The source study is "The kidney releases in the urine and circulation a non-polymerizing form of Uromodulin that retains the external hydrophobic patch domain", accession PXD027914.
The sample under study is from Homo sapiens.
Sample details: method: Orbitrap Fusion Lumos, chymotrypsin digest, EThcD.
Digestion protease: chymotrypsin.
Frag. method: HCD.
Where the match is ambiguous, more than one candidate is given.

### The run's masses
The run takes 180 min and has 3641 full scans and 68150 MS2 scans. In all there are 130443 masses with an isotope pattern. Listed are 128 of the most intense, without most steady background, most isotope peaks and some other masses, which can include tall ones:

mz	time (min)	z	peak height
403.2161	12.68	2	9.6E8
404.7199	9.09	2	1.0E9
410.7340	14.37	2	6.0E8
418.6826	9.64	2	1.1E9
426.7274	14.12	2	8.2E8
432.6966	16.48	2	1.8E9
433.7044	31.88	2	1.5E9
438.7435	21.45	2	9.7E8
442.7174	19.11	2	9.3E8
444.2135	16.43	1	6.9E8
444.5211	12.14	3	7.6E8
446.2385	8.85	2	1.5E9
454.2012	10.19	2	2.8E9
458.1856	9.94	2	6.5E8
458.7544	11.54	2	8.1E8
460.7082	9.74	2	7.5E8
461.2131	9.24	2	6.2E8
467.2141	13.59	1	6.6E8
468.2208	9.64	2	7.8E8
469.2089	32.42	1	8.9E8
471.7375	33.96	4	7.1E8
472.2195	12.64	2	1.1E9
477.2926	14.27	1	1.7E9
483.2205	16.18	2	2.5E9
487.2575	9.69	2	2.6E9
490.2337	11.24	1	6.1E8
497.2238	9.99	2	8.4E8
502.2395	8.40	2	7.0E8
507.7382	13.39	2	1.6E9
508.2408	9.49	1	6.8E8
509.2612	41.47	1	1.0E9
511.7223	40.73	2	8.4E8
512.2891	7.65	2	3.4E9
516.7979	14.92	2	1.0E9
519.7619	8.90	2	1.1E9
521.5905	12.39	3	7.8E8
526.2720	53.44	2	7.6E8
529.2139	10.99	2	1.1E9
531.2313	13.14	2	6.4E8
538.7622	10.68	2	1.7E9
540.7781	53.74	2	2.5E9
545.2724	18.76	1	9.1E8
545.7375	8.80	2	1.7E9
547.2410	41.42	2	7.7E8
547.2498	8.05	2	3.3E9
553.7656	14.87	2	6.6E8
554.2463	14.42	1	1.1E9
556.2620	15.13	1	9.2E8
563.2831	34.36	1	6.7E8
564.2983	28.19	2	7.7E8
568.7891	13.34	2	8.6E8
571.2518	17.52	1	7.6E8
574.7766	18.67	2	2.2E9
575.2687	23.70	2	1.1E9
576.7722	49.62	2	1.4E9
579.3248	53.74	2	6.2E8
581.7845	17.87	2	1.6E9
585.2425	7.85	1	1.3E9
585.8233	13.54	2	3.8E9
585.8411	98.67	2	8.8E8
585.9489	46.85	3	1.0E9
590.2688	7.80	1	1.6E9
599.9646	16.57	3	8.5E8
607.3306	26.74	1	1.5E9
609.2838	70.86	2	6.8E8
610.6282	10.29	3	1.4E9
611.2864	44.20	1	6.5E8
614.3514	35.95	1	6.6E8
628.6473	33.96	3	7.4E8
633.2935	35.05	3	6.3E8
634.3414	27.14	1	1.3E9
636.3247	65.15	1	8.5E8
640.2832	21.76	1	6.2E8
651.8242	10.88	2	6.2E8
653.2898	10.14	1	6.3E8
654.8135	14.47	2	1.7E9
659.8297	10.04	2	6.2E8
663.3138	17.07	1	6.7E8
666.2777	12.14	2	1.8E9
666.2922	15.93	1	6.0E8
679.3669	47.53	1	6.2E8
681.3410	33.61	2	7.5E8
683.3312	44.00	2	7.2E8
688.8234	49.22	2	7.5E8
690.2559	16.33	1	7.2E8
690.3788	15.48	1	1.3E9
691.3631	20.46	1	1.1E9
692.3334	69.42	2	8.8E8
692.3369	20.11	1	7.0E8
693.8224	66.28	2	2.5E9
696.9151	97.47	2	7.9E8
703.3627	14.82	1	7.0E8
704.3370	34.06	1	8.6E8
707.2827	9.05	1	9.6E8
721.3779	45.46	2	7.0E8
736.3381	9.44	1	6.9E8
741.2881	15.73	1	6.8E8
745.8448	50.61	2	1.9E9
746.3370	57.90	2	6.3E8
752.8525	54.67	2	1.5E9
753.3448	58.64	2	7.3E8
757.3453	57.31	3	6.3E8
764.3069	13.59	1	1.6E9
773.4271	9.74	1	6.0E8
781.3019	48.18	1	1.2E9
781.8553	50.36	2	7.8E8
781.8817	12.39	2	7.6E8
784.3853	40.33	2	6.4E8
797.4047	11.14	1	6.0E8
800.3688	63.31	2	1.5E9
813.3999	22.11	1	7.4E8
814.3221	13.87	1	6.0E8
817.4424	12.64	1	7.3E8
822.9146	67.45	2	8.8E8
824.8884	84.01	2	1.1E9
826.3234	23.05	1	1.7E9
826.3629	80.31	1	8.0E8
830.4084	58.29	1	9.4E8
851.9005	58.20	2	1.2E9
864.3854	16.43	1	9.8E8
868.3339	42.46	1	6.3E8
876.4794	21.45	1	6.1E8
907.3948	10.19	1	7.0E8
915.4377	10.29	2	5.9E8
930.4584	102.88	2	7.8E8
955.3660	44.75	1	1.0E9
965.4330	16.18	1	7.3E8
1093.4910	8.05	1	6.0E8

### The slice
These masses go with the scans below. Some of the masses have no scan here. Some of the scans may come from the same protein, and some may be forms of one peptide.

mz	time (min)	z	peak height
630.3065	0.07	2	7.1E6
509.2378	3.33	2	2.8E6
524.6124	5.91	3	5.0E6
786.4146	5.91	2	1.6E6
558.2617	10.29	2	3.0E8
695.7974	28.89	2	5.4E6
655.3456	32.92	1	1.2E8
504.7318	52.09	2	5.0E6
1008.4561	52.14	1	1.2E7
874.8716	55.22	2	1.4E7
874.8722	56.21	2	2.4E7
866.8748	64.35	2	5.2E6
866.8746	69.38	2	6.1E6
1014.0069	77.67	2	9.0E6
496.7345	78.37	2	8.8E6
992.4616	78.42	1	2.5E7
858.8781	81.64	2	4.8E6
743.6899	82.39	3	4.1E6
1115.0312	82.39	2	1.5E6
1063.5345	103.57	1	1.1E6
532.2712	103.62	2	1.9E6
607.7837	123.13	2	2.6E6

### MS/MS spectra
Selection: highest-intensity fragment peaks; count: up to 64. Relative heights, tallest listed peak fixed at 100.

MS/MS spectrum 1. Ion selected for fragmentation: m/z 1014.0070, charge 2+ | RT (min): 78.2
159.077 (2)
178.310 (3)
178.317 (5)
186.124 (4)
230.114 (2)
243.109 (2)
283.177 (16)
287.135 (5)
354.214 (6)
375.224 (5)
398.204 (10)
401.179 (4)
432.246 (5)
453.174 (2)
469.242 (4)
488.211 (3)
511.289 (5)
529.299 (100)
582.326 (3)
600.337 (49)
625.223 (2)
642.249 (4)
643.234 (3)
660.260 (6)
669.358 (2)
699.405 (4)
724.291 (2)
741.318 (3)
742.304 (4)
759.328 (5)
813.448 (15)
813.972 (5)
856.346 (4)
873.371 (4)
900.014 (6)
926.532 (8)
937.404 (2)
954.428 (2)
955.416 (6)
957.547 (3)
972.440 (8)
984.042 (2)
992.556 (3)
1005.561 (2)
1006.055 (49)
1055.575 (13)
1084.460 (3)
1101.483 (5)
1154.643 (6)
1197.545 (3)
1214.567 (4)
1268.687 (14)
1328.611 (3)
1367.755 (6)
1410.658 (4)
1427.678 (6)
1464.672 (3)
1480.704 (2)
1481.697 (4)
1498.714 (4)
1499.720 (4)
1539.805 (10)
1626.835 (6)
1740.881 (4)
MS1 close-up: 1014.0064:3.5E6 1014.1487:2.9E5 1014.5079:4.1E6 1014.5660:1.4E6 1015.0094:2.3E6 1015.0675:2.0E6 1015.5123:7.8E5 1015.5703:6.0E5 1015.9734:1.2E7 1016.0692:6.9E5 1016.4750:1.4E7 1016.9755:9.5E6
Ion assignments: y3 375.224, y4 432.246, y5 529.299, y6 600.337, y7 699.405, y8 813.448, y9 926.532, y10 1055.575, y11 1154.643, y12 1268.687, y13 1367.755, y15 1539.805, y16 1626.835, y17 1740.881, b2 159.077, b3 287.135, b4 401.179, b5 488.211, b7 660.260, b8 759.328, b9 873.371, b10 972.440, b11 1101.483, b12 1214.567, b13 1328.611, b14 1427.678, b15 1498.714, y5-H2O 511.289, y6-H2O 582.326, b7-H2O 642.249, b7-NH3 643.234, b8-H2O 741.318, b8-NH3 742.304, b9-NH3 856.346, b10-H2O 954.428, b10-NH3 955.416, b11-NH3 1084.460, b12-NH3 1197.545, b14-NH3 1410.658, b15-H2O 1480.704, b15-NH3 1481.697, internal-GK 186.124, internal-QN 243.109, internal-PGK 283.177, internal-APGK 354.214, internal-PGKD 398.204, b15 13C 1499.720
Top candidate: TGQNSGDVNVEINVAPGKDL
Conf.: almost certain, 99%

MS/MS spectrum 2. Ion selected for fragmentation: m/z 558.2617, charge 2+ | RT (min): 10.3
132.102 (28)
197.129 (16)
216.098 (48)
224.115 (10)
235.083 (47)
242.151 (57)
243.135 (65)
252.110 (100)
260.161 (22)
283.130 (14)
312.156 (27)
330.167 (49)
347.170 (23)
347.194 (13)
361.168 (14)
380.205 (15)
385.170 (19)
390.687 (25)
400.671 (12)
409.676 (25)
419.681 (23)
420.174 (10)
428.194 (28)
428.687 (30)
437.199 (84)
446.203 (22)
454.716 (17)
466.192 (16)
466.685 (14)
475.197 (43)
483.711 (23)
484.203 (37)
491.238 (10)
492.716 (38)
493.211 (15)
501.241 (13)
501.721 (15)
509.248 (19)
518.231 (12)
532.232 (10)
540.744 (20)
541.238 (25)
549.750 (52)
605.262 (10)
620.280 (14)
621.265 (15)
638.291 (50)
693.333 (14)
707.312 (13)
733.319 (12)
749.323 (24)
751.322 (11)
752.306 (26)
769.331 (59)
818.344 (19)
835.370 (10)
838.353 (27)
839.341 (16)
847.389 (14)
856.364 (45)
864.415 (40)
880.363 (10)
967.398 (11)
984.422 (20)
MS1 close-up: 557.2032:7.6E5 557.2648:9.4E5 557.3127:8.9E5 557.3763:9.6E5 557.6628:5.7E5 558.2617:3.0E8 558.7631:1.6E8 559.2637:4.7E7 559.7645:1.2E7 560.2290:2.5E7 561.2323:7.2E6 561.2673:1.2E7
Ion assignments: y1 132.102, y2 260.161, y3 347.194, y7 864.415, y8 2+ 501.241, b2 252.110, b3 380.205, b4 509.248, b5 638.291, b6 769.331, b6 2+ 385.170, b7 856.364, b7 2+ 428.687, b8 984.422, b8 2+ 492.716, y2-H2O 242.151, y2-NH3 243.135, y3-NH3 330.167, y7-NH3 847.389, b2-NH3 235.083, b4-H2O 491.238, b5-H2O 620.280, b5-NH3 621.265, b6-H2O 751.322, b6-NH3 752.306, b7-H2O 838.353, b7-NH3 839.341, b7-H2O 2+ 419.681, b7-NH3 2+ 420.174, b8-NH3 967.398, b8-H2O 2+ 483.711, b8-NH3 2+ 484.203, a2 224.115, prec-NH3 2+ 549.750, internal-SQ 216.098, internal-KEEM 518.231
Top candidate: NHKEEMSQL
Conf.: almost certain, 99%

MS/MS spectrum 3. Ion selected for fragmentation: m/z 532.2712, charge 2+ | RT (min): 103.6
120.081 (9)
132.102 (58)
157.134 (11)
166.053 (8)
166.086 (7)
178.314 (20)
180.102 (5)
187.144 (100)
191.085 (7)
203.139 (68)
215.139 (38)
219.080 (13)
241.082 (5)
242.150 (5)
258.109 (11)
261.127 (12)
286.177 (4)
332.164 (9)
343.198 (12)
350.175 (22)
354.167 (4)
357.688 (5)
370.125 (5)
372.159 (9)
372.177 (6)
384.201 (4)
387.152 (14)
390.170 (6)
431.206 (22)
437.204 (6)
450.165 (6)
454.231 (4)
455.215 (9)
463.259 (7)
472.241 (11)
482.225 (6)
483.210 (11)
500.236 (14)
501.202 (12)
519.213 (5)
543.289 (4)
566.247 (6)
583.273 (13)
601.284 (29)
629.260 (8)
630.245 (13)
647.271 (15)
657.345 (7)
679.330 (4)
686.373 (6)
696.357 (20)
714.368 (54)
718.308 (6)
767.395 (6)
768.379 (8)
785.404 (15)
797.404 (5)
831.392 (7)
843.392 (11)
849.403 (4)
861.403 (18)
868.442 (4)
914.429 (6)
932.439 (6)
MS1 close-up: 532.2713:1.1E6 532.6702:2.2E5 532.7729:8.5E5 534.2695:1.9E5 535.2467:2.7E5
Ion assignments: y1 132.102, y2 203.139, y3 350.175, y4 463.259, y7 849.403, b2 215.139, b3 343.198, b4 472.241, b5 601.284, b6 714.368, b7 861.403, b8 932.439, y3-CH4SO 286.177, y3-H2O 332.164, y6-CH4SO 657.345, y7-CH4SO 785.404, y7-H2O 831.392, b4-H2O 454.231, b4-NH3 455.215, b5-H2O 583.273, b6-H2O 696.357, b7-CH4SO 797.404, b7-H2O 843.392, b8-CH4SO 868.442, b8-H2O 914.429, a2 187.144, a6 686.373, internal-M(ox)A-CO 191.085, internal-M(ox)A 219.080, internal-LQ 242.150, internal-QE 258.109, internal-LM(ox) 261.127, internal-EEL-H2O 354.167, internal-ELM(ox)-H2O 372.159, internal-EEL 372.177, internal-QEE 387.152, internal-ELM(ox) 390.170, internal-LQEE 500.236, internal-EELM(ox) 519.213
Top candidate: TLQEELM(ox)AL
Conf.: almost certain, 99%

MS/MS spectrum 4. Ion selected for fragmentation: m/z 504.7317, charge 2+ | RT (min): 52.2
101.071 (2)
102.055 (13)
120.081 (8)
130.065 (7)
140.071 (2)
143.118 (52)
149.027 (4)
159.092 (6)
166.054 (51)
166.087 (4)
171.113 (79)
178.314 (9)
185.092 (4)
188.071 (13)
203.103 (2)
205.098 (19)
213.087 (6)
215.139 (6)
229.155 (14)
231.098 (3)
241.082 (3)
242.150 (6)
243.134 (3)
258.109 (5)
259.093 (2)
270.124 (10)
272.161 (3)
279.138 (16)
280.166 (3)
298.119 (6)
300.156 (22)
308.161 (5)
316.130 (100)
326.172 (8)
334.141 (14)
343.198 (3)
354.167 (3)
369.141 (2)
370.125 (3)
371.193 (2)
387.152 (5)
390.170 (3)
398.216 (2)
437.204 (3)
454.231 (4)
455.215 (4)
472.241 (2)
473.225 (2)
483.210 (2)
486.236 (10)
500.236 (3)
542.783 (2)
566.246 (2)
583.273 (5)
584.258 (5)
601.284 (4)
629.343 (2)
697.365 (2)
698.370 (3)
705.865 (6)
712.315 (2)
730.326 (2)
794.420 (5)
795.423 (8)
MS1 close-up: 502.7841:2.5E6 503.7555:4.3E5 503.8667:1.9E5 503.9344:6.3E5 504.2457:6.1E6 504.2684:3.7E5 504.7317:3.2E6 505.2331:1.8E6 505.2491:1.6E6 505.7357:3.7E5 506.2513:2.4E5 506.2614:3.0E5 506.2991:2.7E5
Ion assignments: y1 166.054, y2 279.138, b2 231.098, b4 472.241, b5 601.284, b6 730.326, y2-CH4SO 215.139, y3-H2O 390.170, y4-CH4SO 473.225, b2-H2O 213.087, b3-H2O 326.172, b4-H2O 454.231, b4-NH3 455.215, b5-H2O 583.273, b5-NH3 584.258, b6-H2O 712.315, a1 102.055, a2 203.103, internal-TLQ 343.198, internal-QEE-H2O 369.141, internal-LQE 371.193, internal-QEE 387.152, internal-LQEE 500.236, immonium Q 101.071
Top candidate: ETLQEELM(ox)
Conf.: almost certain, 99%

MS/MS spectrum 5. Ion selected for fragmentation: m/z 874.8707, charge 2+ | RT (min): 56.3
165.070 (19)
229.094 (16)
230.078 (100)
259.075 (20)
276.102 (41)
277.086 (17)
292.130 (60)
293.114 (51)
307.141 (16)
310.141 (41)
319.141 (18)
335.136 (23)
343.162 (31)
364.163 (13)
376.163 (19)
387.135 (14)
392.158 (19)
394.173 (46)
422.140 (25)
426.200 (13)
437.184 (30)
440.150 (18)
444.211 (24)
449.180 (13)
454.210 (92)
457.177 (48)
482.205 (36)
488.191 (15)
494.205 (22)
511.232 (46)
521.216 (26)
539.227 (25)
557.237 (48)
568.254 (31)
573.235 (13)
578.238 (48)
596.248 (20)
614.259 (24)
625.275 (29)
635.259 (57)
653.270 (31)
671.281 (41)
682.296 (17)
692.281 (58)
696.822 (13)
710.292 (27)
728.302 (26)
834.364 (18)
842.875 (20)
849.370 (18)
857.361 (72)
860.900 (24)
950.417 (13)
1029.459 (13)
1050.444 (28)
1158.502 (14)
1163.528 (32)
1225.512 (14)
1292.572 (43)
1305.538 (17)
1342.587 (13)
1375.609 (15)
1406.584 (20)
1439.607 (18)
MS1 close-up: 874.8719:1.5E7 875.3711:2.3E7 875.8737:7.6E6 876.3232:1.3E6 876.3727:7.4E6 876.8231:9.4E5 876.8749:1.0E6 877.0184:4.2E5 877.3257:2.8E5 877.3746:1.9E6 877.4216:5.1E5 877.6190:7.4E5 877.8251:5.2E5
Ion assignments: y2 310.141, y3 457.177, y8 1029.459, y9 1158.502, y10 1305.538, y10 2+ 653.270, y11 1406.584, b2 230.078, b3 343.162, b4 444.211, b9 1050.444, b10 1163.528, b11 1292.572, b12 1439.607, y2-H2O 292.130, y2-NH3 293.114, y3-NH3 440.150, y11-CH4SO 1342.587, b4-H2O 426.200, b5-H2O 573.235, b12-CH4SO 1375.609, prec-CH4SO 2+ 842.875
Top candidate: DNLTM(ox)EKSDLEM(ox)QY
Conf.: almost certain, 99%

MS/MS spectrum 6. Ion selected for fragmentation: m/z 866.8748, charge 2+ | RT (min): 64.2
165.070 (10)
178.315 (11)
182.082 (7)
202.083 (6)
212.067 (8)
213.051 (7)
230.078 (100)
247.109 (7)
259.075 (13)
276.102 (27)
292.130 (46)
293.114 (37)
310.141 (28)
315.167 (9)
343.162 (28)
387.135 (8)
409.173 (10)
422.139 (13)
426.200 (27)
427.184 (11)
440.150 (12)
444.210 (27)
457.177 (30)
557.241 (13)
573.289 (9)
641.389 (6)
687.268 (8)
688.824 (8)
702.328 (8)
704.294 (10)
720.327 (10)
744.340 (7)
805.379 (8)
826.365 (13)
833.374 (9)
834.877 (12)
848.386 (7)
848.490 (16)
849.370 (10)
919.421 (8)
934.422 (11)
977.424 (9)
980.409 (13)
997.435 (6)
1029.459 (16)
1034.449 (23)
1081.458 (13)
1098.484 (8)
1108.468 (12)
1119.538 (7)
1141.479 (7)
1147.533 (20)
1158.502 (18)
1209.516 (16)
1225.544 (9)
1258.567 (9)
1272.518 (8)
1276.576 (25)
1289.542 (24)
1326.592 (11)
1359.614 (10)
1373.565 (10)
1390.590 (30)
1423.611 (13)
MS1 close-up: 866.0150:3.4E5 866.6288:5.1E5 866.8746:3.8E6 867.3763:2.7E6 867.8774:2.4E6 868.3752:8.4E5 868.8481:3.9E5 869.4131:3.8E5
Compared with scan 5, the neutral mass is about 15.99 Da lighter. Shared peaks include that scan's b2, b3, b4, y2, y3, y8 and y9. Moved by the same mass: scan 5's b9 to 1034.449, b10 to 1147.533, b11 to 1276.576, b12 to 1423.611, y10 to 1289.542.
Ion assignments: y1 182.082, y2 310.141, y3 457.177, y8 1029.459, y9 1158.502, y10 1289.542, y11 1390.590, b2 230.078, b3 343.162, b4 444.210, b6 704.294, b8 919.421, b9 1034.449, b10 1147.533, b11 1276.576, b12 1423.611, y2-H2O 292.130, y2-NH3 293.114, y3-NH3 440.150, y9-NH3 1141.479, y10-CH4SO 1225.544, y10-NH3 1272.518, y11-CH4SO 1326.592, y11-NH3 1373.565, b2-H2O 212.067, b2-NH3 213.051, b4-H2O 426.200, b4-NH3 427.184, b5-H2O 557.241, b6-NH3 687.268, b11-H2O 1258.567, b12-CH4SO 1359.614, a2 202.083, a3 315.167, a10 1119.538, prec-CH4SO 2+ 834.877, internal-M(ox)Q 276.102
Top candidate: DNLTMEKSDLEM(ox)QY
Conf.: almost certain, 99%

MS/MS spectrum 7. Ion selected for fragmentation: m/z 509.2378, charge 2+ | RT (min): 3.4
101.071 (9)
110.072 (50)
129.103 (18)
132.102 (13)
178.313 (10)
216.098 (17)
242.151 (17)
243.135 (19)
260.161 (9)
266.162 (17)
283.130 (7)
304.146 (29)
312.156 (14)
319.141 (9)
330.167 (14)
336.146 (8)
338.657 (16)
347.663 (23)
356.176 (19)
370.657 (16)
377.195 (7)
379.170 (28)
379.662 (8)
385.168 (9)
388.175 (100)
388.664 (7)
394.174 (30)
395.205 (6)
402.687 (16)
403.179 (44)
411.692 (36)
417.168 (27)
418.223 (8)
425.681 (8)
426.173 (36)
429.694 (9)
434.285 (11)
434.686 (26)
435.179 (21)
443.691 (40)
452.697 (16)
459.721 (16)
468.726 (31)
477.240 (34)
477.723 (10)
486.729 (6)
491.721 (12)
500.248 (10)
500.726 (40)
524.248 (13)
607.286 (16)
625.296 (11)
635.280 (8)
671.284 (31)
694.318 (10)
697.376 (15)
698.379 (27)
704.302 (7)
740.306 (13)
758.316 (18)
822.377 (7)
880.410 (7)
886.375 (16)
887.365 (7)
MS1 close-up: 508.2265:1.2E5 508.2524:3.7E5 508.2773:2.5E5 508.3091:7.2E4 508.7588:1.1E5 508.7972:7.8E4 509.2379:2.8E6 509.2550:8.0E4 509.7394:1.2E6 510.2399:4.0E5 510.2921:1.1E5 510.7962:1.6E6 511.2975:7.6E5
Relative to scan 2, the neutral mass is about 98.05 Da lighter. Shared peaks include that scan's y1 and y2. Shifted by that mass, divided by the ion's charge: that scan's b6 to 671.284 (b5 here), b6 2+ to 336.146 (b5 2+ here), b7 to 758.316 (b6 here), b7 2+ to 379.662 (b6 2+ here), b8 to 886.375 (b7 here).
Ion assignments: y1 132.102, y2 260.161, y7 880.410, b2 266.162, b3 395.205, b4 524.248, b5 671.284, b5 2+ 336.146, b6 758.316, b6 2+ 379.662, b7 886.375, b7 2+ 443.691, y2-H2O 242.151, y2-NH3 243.135, y3-NH3 330.167, b3-H2O 377.195, b5-CH4SO 607.286, b6-CH4SO 694.318, b6-H2O 740.306, b6-H2O 2+ 370.657, b7-CH4SO 822.377, b7-H2O 2+ 434.686, b7-NH3 2+ 435.179, prec-CH4SO 2+ 477.240, prec-NH3 2+ 500.726, immonium Q 101.071, immonium H 110.072
Top candidate: HKEEM(ox)SQL
Conf.: almost certain, 99%

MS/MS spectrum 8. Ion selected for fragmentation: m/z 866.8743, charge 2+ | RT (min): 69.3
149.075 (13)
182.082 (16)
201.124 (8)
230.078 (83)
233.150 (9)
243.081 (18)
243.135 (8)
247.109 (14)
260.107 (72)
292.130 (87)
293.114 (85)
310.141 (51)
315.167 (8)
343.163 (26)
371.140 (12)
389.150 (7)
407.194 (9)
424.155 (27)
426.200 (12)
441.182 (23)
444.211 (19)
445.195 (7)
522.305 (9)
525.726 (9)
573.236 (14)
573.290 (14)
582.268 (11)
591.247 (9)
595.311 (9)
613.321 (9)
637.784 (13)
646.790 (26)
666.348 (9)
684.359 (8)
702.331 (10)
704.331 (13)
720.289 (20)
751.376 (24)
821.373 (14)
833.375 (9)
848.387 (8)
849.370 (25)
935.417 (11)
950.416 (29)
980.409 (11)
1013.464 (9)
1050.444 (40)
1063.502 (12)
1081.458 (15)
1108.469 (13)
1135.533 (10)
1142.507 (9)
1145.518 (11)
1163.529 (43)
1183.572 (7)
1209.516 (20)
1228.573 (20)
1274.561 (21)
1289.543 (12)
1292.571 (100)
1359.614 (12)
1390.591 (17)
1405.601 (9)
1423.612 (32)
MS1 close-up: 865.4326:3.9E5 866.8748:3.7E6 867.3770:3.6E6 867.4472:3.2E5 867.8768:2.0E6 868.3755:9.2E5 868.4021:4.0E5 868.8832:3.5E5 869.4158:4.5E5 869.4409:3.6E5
Same precursor as scan 6, but 5 min later. A modification may sit on another residue here, which would move the fragments between the two sites. Shared peaks include that scan's b2, b3, b4, b12, y1, y2, y10 and y11.
Ion assignments: y1 182.082, y2 310.141, y3 441.182, y8 1013.464, y9 1142.507, y10 1289.543, y11 1390.591, b2 230.078, b3 343.163, b4 444.211, b5 591.247, b6 720.289, b7 848.387, b8 935.417, b9 1050.444, b9 2+ 525.726, b10 1163.529, b10 2+ 582.268, b11 1292.571, b11 2+ 646.790, b12 1423.612, y2-H2O 292.130, y2-NH3 293.114, y3-NH3 424.155, b4-H2O 426.200, b5-H2O 573.236, b10-H2O 1145.518, b11-CH4SO 1228.573, b11-H2O 1274.561, b11-H2O 2+ 637.784, b12-CH4SO 1359.614, b12-H2O 1405.601, a3 315.167, a10 1135.533, internal-LE 243.135, internal-MQ 260.107, internal-EMQ-H2O 371.140, internal-EMQ 389.150, internal-SDLE 445.195
Top candidate: DNLTM(ox)EKSDLEMQY
Conf.: almost certain, 99%

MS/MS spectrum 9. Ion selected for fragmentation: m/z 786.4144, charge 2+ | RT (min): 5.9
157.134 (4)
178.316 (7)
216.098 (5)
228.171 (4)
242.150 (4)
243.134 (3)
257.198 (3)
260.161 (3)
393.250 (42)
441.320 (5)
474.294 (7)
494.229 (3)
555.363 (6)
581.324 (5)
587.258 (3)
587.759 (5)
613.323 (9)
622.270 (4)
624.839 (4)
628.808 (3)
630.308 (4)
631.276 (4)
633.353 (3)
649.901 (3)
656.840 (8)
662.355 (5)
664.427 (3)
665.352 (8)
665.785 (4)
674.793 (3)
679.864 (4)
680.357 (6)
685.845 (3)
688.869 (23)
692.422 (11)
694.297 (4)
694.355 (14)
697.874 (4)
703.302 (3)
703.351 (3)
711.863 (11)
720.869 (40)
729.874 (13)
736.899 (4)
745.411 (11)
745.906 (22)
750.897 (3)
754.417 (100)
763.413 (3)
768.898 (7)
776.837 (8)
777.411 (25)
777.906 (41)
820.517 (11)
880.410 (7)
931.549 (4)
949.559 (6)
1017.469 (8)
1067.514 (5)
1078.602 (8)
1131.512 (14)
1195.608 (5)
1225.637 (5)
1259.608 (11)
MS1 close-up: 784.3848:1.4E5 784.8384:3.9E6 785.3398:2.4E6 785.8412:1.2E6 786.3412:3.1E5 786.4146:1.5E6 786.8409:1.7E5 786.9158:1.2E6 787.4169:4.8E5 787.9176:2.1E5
Against scan 7, the neutral mass is about 554.35 Da heavier. The peaks in common include that scan's y2 and y7. Shifted by that mass, divided by the ion's charge: that scan's b2 to 820.517 (b7 here), b3 to 949.559 (b8 here), b4 to 1078.602 (b9 here), b5 to 1225.637 (b10 here), b5 2+ to 613.323 (b10 2+ here).
Ion assignments: y2 260.161, y4 494.229, y7 880.410, y8 1017.469, y9 1131.512, y10 1259.608, y10 2+ 630.308, y11 2+ 694.355, y12 2+ 750.897, b4 441.320, b5 555.363, b6 692.422, b7 820.517, b8 949.559, b9 1078.602, b10 1225.637, b10 2+ 613.323, b11 2+ 656.840, b12 2+ 720.869, y2-H2O 242.150, y2-NH3 243.134, y9-CH4SO 1067.514, y10-CH4SO 1195.608, y11-CH4SO 2+ 662.355, y11-NH3 2+ 685.845, b8-H2O 931.549, b12-H2O 2+ 711.863, a2 157.134, a6 664.427, prec-CH4SO 2+ 754.417, prec-H2O 2+ 777.411, prec-NH3 2+ 777.906, internal-SQ 216.098, internal-KK 257.198
Top candidate: ALKKNHKEEM(ox)SQL
Conf.: almost certain, 99%

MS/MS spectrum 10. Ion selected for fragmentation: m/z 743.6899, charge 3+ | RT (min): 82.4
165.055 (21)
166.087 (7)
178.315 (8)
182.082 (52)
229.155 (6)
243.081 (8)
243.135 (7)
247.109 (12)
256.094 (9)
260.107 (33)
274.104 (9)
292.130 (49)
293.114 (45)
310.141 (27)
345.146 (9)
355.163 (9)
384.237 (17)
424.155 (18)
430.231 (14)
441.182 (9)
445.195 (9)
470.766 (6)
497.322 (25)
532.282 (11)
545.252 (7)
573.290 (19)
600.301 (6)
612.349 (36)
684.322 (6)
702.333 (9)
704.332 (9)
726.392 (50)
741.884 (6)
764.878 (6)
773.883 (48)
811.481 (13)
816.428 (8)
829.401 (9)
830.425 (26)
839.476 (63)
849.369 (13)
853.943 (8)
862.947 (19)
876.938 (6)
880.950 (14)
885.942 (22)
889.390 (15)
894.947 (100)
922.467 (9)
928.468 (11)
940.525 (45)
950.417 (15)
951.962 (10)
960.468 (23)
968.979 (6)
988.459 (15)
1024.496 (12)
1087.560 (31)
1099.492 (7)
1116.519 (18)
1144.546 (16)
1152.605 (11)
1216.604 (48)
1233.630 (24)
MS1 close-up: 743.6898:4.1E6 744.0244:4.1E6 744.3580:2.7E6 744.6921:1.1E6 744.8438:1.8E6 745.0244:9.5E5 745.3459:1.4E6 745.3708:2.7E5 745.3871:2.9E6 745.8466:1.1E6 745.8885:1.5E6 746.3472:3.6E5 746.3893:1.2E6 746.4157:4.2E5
Relative to scan 6, the neutral mass is about 496.31 Da heavier. The peaks in common include scan 6's y1 and y2. Moved by the same mass: scan 6's b2 to 726.392 (b6 here), b3 to 839.476 (b7 here), b4 to 940.525 (b8 here).
Ion assignments: y1 182.082, y2 310.141, y3 441.182, b3 384.237, b4 497.322, b5 612.349, b6 726.392, b7 839.476, b8 940.525, b8 2+ 470.766, b9 1087.560, b10 1216.604, b13 2+ 773.883, b14 2+ 830.425, b15 2+ 894.947, b16 2+ 960.468, b17 2+ 1024.496, y2-H2O 292.130, y2-NH3 293.114, y3-NH3 424.155, b10-CH4SO 1152.605, b13-H2O 2+ 764.878, b15-H2O 2+ 885.942, b16-NH3 2+ 951.962, a7 811.481, internal-LE 243.135, internal-MQ 260.107, internal-SDLE 445.195
Top candidate: RQVLDNLTM(ox)EKSDLEMQY
Conf.: almost certain, 99%

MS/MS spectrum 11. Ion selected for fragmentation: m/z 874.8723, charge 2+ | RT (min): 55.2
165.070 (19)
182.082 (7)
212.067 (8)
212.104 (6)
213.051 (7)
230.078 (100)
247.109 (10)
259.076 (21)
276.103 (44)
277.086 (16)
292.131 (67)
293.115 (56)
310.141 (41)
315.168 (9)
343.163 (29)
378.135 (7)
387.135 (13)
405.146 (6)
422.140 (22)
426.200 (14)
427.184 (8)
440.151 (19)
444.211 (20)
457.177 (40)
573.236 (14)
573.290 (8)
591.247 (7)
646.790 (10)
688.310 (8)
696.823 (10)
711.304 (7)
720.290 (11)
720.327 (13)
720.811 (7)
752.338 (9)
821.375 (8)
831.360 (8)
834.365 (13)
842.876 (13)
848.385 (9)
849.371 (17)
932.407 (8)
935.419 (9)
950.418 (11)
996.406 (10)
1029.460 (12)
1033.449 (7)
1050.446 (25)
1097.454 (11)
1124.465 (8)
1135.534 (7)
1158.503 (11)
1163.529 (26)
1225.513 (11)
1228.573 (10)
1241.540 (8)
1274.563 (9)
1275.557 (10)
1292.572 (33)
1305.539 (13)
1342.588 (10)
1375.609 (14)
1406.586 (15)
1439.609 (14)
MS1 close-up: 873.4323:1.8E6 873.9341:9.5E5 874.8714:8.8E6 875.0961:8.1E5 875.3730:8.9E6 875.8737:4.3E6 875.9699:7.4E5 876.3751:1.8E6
The same precursor as scan 5. The peaks in common include that scan's b11, b12, y2, y3, y8, y9, y10 and y11.
Ion assignments: y1 182.082, y2 310.141, y3 457.177, y8 1029.460, y9 1158.503, y10 1305.539, y11 1406.586, b2 230.078, b3 343.163, b4 444.211, b5 591.247, b6 720.290, b7 848.385, b8 935.419, b9 1050.446, b10 1163.529, b11 1292.572, b11 2+ 646.790, b12 1439.609, y2-H2O 292.131, y2-NH3 293.115, y3-NH3 440.151, y10-CH4SO 1241.540, y11-CH4SO 1342.588, b2-H2O 212.067, b2-NH3 213.051, b4-H2O 426.200, b4-NH3 427.184, b5-H2O 573.236, b7-NH3 831.360, b11-CH4SO 1228.573, b11-H2O 1274.563, b11-NH3 1275.557, b12-CH4SO 1375.609, b12-H2O 2+ 711.304, a3 315.168, a10 1135.534, prec-CH4SO 2+ 842.876, internal-M(ox)E-H2O 259.076, internal-M(ox)Q 276.103, internal-M(ox)E 277.086, internal-TM(ox)E 378.135, internal-EM(ox)Q-H2O 387.135, internal-EM(ox)Q 405.146
Top candidate: DNLTM(ox)EKSDLEM(ox)QY
Conf.: almost certain, 99%

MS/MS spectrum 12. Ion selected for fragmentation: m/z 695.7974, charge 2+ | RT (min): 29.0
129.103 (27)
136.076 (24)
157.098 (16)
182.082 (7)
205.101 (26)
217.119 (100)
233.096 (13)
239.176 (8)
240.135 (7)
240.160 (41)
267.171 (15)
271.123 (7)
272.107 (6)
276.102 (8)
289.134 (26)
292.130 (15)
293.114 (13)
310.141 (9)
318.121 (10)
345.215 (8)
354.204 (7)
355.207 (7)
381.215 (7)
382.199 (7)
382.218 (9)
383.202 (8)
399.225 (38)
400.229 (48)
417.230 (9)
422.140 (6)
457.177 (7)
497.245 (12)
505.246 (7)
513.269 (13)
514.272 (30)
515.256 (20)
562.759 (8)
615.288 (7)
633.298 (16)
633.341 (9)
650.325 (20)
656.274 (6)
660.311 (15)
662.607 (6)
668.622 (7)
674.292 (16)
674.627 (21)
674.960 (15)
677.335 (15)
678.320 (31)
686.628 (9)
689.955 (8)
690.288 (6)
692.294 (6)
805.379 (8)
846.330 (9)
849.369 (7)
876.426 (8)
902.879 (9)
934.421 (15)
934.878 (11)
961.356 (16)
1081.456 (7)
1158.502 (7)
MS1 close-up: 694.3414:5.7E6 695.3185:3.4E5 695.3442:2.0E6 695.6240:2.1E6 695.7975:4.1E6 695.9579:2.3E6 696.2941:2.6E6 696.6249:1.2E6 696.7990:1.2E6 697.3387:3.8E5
Compared with scan 8, this peptide measures about 342.15 Da lighter. Shared peaks include scan 8's y1 and y2. Shifted by that mass: scan 8's b12 to 1081.456 (b9 here).
Ion assignments: y1 182.082, y2 310.141, y3 457.177, y9 1158.502, b2 233.096, b5 2+ 289.134, b6 692.294, b7 805.379, b8 934.421, b9 1081.456, y2-H2O 292.130, y2-NH3 293.114, a2 205.101, immonium Y 136.076
Top candidate: TMEKSDLEM(ox)QY
Conf.: almost certain, 99%

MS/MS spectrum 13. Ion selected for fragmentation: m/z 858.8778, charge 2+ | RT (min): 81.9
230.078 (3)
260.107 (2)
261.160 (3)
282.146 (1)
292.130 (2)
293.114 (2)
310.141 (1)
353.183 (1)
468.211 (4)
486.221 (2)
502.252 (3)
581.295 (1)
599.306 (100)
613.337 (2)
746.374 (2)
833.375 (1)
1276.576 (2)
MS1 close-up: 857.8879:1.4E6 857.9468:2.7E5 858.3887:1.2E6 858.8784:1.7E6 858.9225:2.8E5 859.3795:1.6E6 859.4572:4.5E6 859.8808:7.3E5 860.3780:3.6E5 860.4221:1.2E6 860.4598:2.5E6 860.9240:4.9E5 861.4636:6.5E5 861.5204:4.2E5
Compared with scan 8, this peptide measures about 15.99 Da lighter. Recurring here: that scan's b2 and y2. Shifted by that mass: that scan's b11 to 1276.576.
Ion assignments: y2 310.141, b2 230.078, b11 1276.576, y2-H2O 292.130, y2-NH3 293.114
Top candidate: DNLTMEKSDLEMQY
Conf.: about even, 60%
Also possible: other, about even, 40%

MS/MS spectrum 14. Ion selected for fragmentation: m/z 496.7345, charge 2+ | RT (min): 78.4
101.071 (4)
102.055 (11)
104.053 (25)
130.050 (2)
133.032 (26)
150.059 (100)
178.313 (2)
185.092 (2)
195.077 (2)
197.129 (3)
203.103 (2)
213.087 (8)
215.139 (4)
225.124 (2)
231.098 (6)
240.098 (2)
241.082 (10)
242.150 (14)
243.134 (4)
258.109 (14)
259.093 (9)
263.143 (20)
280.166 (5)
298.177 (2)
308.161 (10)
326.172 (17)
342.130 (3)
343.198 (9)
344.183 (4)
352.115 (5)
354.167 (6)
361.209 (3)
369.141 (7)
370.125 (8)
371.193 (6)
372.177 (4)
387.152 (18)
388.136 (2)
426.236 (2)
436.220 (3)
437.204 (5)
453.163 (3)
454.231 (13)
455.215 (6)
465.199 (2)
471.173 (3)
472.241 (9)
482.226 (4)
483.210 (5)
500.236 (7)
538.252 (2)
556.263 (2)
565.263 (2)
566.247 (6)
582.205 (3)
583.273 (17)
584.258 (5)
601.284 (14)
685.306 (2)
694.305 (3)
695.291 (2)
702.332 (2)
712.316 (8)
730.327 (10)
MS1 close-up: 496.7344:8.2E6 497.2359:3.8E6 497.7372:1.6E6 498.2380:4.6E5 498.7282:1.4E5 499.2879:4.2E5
Relative to scan 4, the neutral mass is about 15.99 Da lighter. Shared peaks include that scan's b2, b4, b5 and b6. Moved by the same mass: that scan's y1 to 150.059, y2 to 263.143.
Ion assignments: y1 150.059, y2 263.143, b2 231.098, b3 344.183, b4 472.241, b5 601.284, b6 730.327, b2-H2O 213.087, b3-H2O 326.172, b4-H2O 454.231, b4-NH3 455.215, b5-H2O 583.273, b5-NH3 584.258, b6-H2O 712.316, a1 102.055, a2 203.103, a6 702.332, internal-TL-H2O 197.129, internal-TL 215.139, internal-EL-H2O 225.124, internal-QE-H2O 240.098, internal-EE-H2O 241.082, internal-LQ 242.150, internal-EL 243.134, internal-QE 258.109, internal-EE 259.093, internal-TLQ 343.198, internal-EEL-H2O 354.167, internal-QEE-H2O 369.141, internal-LQE 371.193, internal-EEL 372.177, internal-QEE 387.152, internal-LQEE 500.236, immonium Q 101.071, immonium M 104.053
Top candidate: ETLQEELM
Conf.: almost certain, 99%

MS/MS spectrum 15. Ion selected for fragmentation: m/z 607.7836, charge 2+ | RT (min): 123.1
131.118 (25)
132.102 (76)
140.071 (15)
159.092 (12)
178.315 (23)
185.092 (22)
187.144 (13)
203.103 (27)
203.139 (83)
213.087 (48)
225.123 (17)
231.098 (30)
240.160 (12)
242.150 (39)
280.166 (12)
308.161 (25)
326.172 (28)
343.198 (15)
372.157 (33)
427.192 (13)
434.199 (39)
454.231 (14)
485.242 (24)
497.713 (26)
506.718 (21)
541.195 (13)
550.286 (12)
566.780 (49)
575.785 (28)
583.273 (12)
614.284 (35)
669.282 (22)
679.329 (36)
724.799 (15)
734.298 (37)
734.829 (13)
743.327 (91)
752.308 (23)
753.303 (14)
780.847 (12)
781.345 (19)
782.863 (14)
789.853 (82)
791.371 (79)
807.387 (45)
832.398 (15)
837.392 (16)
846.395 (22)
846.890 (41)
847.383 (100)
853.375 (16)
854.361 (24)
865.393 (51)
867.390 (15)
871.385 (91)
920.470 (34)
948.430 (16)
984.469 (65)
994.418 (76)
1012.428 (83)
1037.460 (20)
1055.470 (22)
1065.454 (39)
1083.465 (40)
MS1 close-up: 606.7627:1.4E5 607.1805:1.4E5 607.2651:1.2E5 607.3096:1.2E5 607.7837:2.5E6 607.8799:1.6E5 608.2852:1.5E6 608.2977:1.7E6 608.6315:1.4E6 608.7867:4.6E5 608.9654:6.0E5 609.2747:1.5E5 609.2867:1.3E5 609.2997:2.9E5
Compared with scan 3, the neutral mass is about 151.02 Da heavier. Recurring here: scan 3's y1 and y2. Moved by the same mass: that scan's b5 to 752.308 (b6 here), b6 to 865.393 (b7 here), b7 to 1012.428 (b8 here), b8 to 1083.465 (b9 here), y4 to 614.284 (y5 here).
Ion assignments: y1 132.102, y2 203.139, y5 614.284, y6 743.327, y7 871.385, y8 984.469, b2 231.098, b6 752.308, b7 865.393, b8 1012.428, b9 1083.465, y5-CH4SO 550.286, y6-CH4SO 679.329, y7-CH4SO 807.387, y7-H2O 853.375, y7-NH3 854.361, y8-CH4SO 920.470, b2-H2O 213.087, b3-H2O 326.172, b4-H2O 454.231, b5-H2O 583.273, b6-H2O 734.298, b7-H2O 847.383, b8-CH4SO 948.430, b8-H2O 994.418, b9-H2O 1065.454, a2 203.103, a7 837.392, a9 1055.470, prec-CH4SO 2+ 575.785, internal-LQ 242.150, internal-TLQ 343.198, internal-EE(na)LM(ox) 541.195
Top candidate: ETLQEELM(ox)AL plus a sodium ion in place of a proton (+21.982 Da), site not determined
Conf.: highly likely, 90%

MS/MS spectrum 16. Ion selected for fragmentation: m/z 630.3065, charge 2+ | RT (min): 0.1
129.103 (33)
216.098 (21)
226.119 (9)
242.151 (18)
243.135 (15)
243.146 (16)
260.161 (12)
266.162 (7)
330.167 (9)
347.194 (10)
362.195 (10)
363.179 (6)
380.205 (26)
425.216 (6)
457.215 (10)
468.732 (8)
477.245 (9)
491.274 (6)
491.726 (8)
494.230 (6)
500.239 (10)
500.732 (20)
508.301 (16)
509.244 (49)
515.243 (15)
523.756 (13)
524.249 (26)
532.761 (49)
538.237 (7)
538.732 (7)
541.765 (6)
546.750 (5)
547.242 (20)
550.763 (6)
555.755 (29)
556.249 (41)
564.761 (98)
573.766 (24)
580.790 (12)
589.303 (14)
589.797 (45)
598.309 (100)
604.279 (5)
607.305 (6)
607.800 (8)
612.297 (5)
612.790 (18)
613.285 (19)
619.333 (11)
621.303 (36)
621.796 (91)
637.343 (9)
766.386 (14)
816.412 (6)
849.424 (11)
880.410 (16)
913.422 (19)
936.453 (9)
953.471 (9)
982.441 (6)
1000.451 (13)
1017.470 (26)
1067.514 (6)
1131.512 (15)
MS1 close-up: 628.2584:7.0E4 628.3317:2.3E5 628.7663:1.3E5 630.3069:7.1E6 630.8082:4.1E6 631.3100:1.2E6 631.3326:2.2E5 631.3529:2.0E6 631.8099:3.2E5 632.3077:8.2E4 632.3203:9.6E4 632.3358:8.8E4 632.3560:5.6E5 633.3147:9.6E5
Relative to scan 7, the neutral mass is about 242.14 Da heavier. Shared peaks include that scan's y2 and y7. Shifted by that mass, divided by the ion's charge: that scan's b2 to 508.301 (b4 here), b3 to 637.343 (b5 here), b4 to 766.386 (b6 here), b5 to 913.422 (b7 here), b5 2+ to 457.215 (b7 2+ here).
Ion assignments: y2 260.161, y3 347.194, y4 494.230, y7 880.410, y8 1017.470, y9 1131.512, b2 243.146, b3 380.205, b4 508.301, b5 637.343, b6 766.386, b7 913.422, b7 2+ 457.215, b8 1000.451, b8 2+ 500.732, b9 2+ 564.761, y2-H2O 242.151, y2-NH3 243.135, y3-NH3 330.167, y7-CH4SO 816.412, y8-CH4SO 953.471, y8-H2O 2+ 500.239, y9-CH4SO 1067.514, b2-NH3 226.119, b3-H2O 362.195, b3-NH3 363.179, b4-NH3 491.274, b5-H2O 619.333, b7-CH4SO 849.424, b8-CH4SO 936.453, b8-H2O 982.441, b8-H2O 2+ 491.726, b9-H2O 2+ 555.755, b9-NH3 2+ 556.249, prec-CH4SO 2+ 598.309, prec-H2O 2+ 621.303, prec-NH3 2+ 621.796, internal-SQ 216.098, internal-HK 266.162, internal-NHKE 509.244, internal-HKEE 524.249
Top candidate: KNHKEEM(ox)SQL
Conf.: almost certain, 99%

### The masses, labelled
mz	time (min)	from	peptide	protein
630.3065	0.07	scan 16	KNHKEEM(ox)SQL	KRT9 (or a close relative), a contaminant
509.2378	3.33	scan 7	HKEEM(ox)SQL	KRT9 (or a close relative), a contaminant
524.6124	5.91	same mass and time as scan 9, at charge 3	ALKKNHKEEM(ox)SQL	KRT9 (or a close relative), a contaminant
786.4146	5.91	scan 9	ALKKNHKEEM(ox)SQL	KRT9 (or a close relative), a contaminant
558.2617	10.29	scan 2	NHKEEMSQL	KRT9 (or a close relative), a contaminant
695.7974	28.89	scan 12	TMEKSDLEM(ox)QY	KRT9 (or a close relative), a contaminant
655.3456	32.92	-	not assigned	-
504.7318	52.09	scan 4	ETLQEELM(ox)	KRT9 (or a close relative), a contaminant
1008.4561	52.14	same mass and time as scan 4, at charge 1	ETLQEELM(ox)	KRT9 (or a close relative), a contaminant
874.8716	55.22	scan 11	DNLTM(ox)EKSDLEM(ox)QY	KRT9 (or a close relative), a contaminant
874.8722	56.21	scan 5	DNLTM(ox)EKSDLEM(ox)QY	KRT9 (or a close relative), a contaminant
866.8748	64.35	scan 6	DNLTMEKSDLEM(ox)QY	KRT9 (or a close relative), a contaminant
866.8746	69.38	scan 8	DNLTM(ox)EKSDLEMQY	KRT9 (or a close relative), a contaminant
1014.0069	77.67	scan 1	TGQNSGDVNVEINVAPGKDL	KRT9 (or a close relative), a contaminant
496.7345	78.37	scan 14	ETLQEELM	KRT9 (or a close relative), a contaminant
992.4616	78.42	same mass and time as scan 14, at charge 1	ETLQEELM	KRT9 (or a close relative), a contaminant
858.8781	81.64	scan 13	DNLTMEKSDLEMQY (uncertain)	KRT9 (or a close relative), a contaminant, if the peptide is right
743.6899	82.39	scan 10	RQVLDNLTM(ox)EKSDLEMQY	KRT9 (or a close relative), a contaminant
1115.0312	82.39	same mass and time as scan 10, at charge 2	RQVLDNLTM(ox)EKSDLEMQY	KRT9 (or a close relative), a contaminant
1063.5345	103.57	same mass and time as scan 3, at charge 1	TLQEELM(ox)AL	KRT9 (or a close relative), a contaminant
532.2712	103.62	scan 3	TLQEELM(ox)AL	KRT9 (or a close relative), a contaminant
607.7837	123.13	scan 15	ETLQEELM(ox)AL with a sodium ion in place of a proton (+21.982 Da) (unlocalised)	KRT9 (or a close relative), a contaminant

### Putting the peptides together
- Scans 1, 2, 3, 4, 5, 6, 7, 8, 9, 10, 11, 12, 14, 15 and 16: 11 peptides of Keratin, type I cytoskeletal 9 (KRT9, P35527), a common contaminant. These scans cover residues 261-319 of its 623 residues. Scan 13 may belong here too.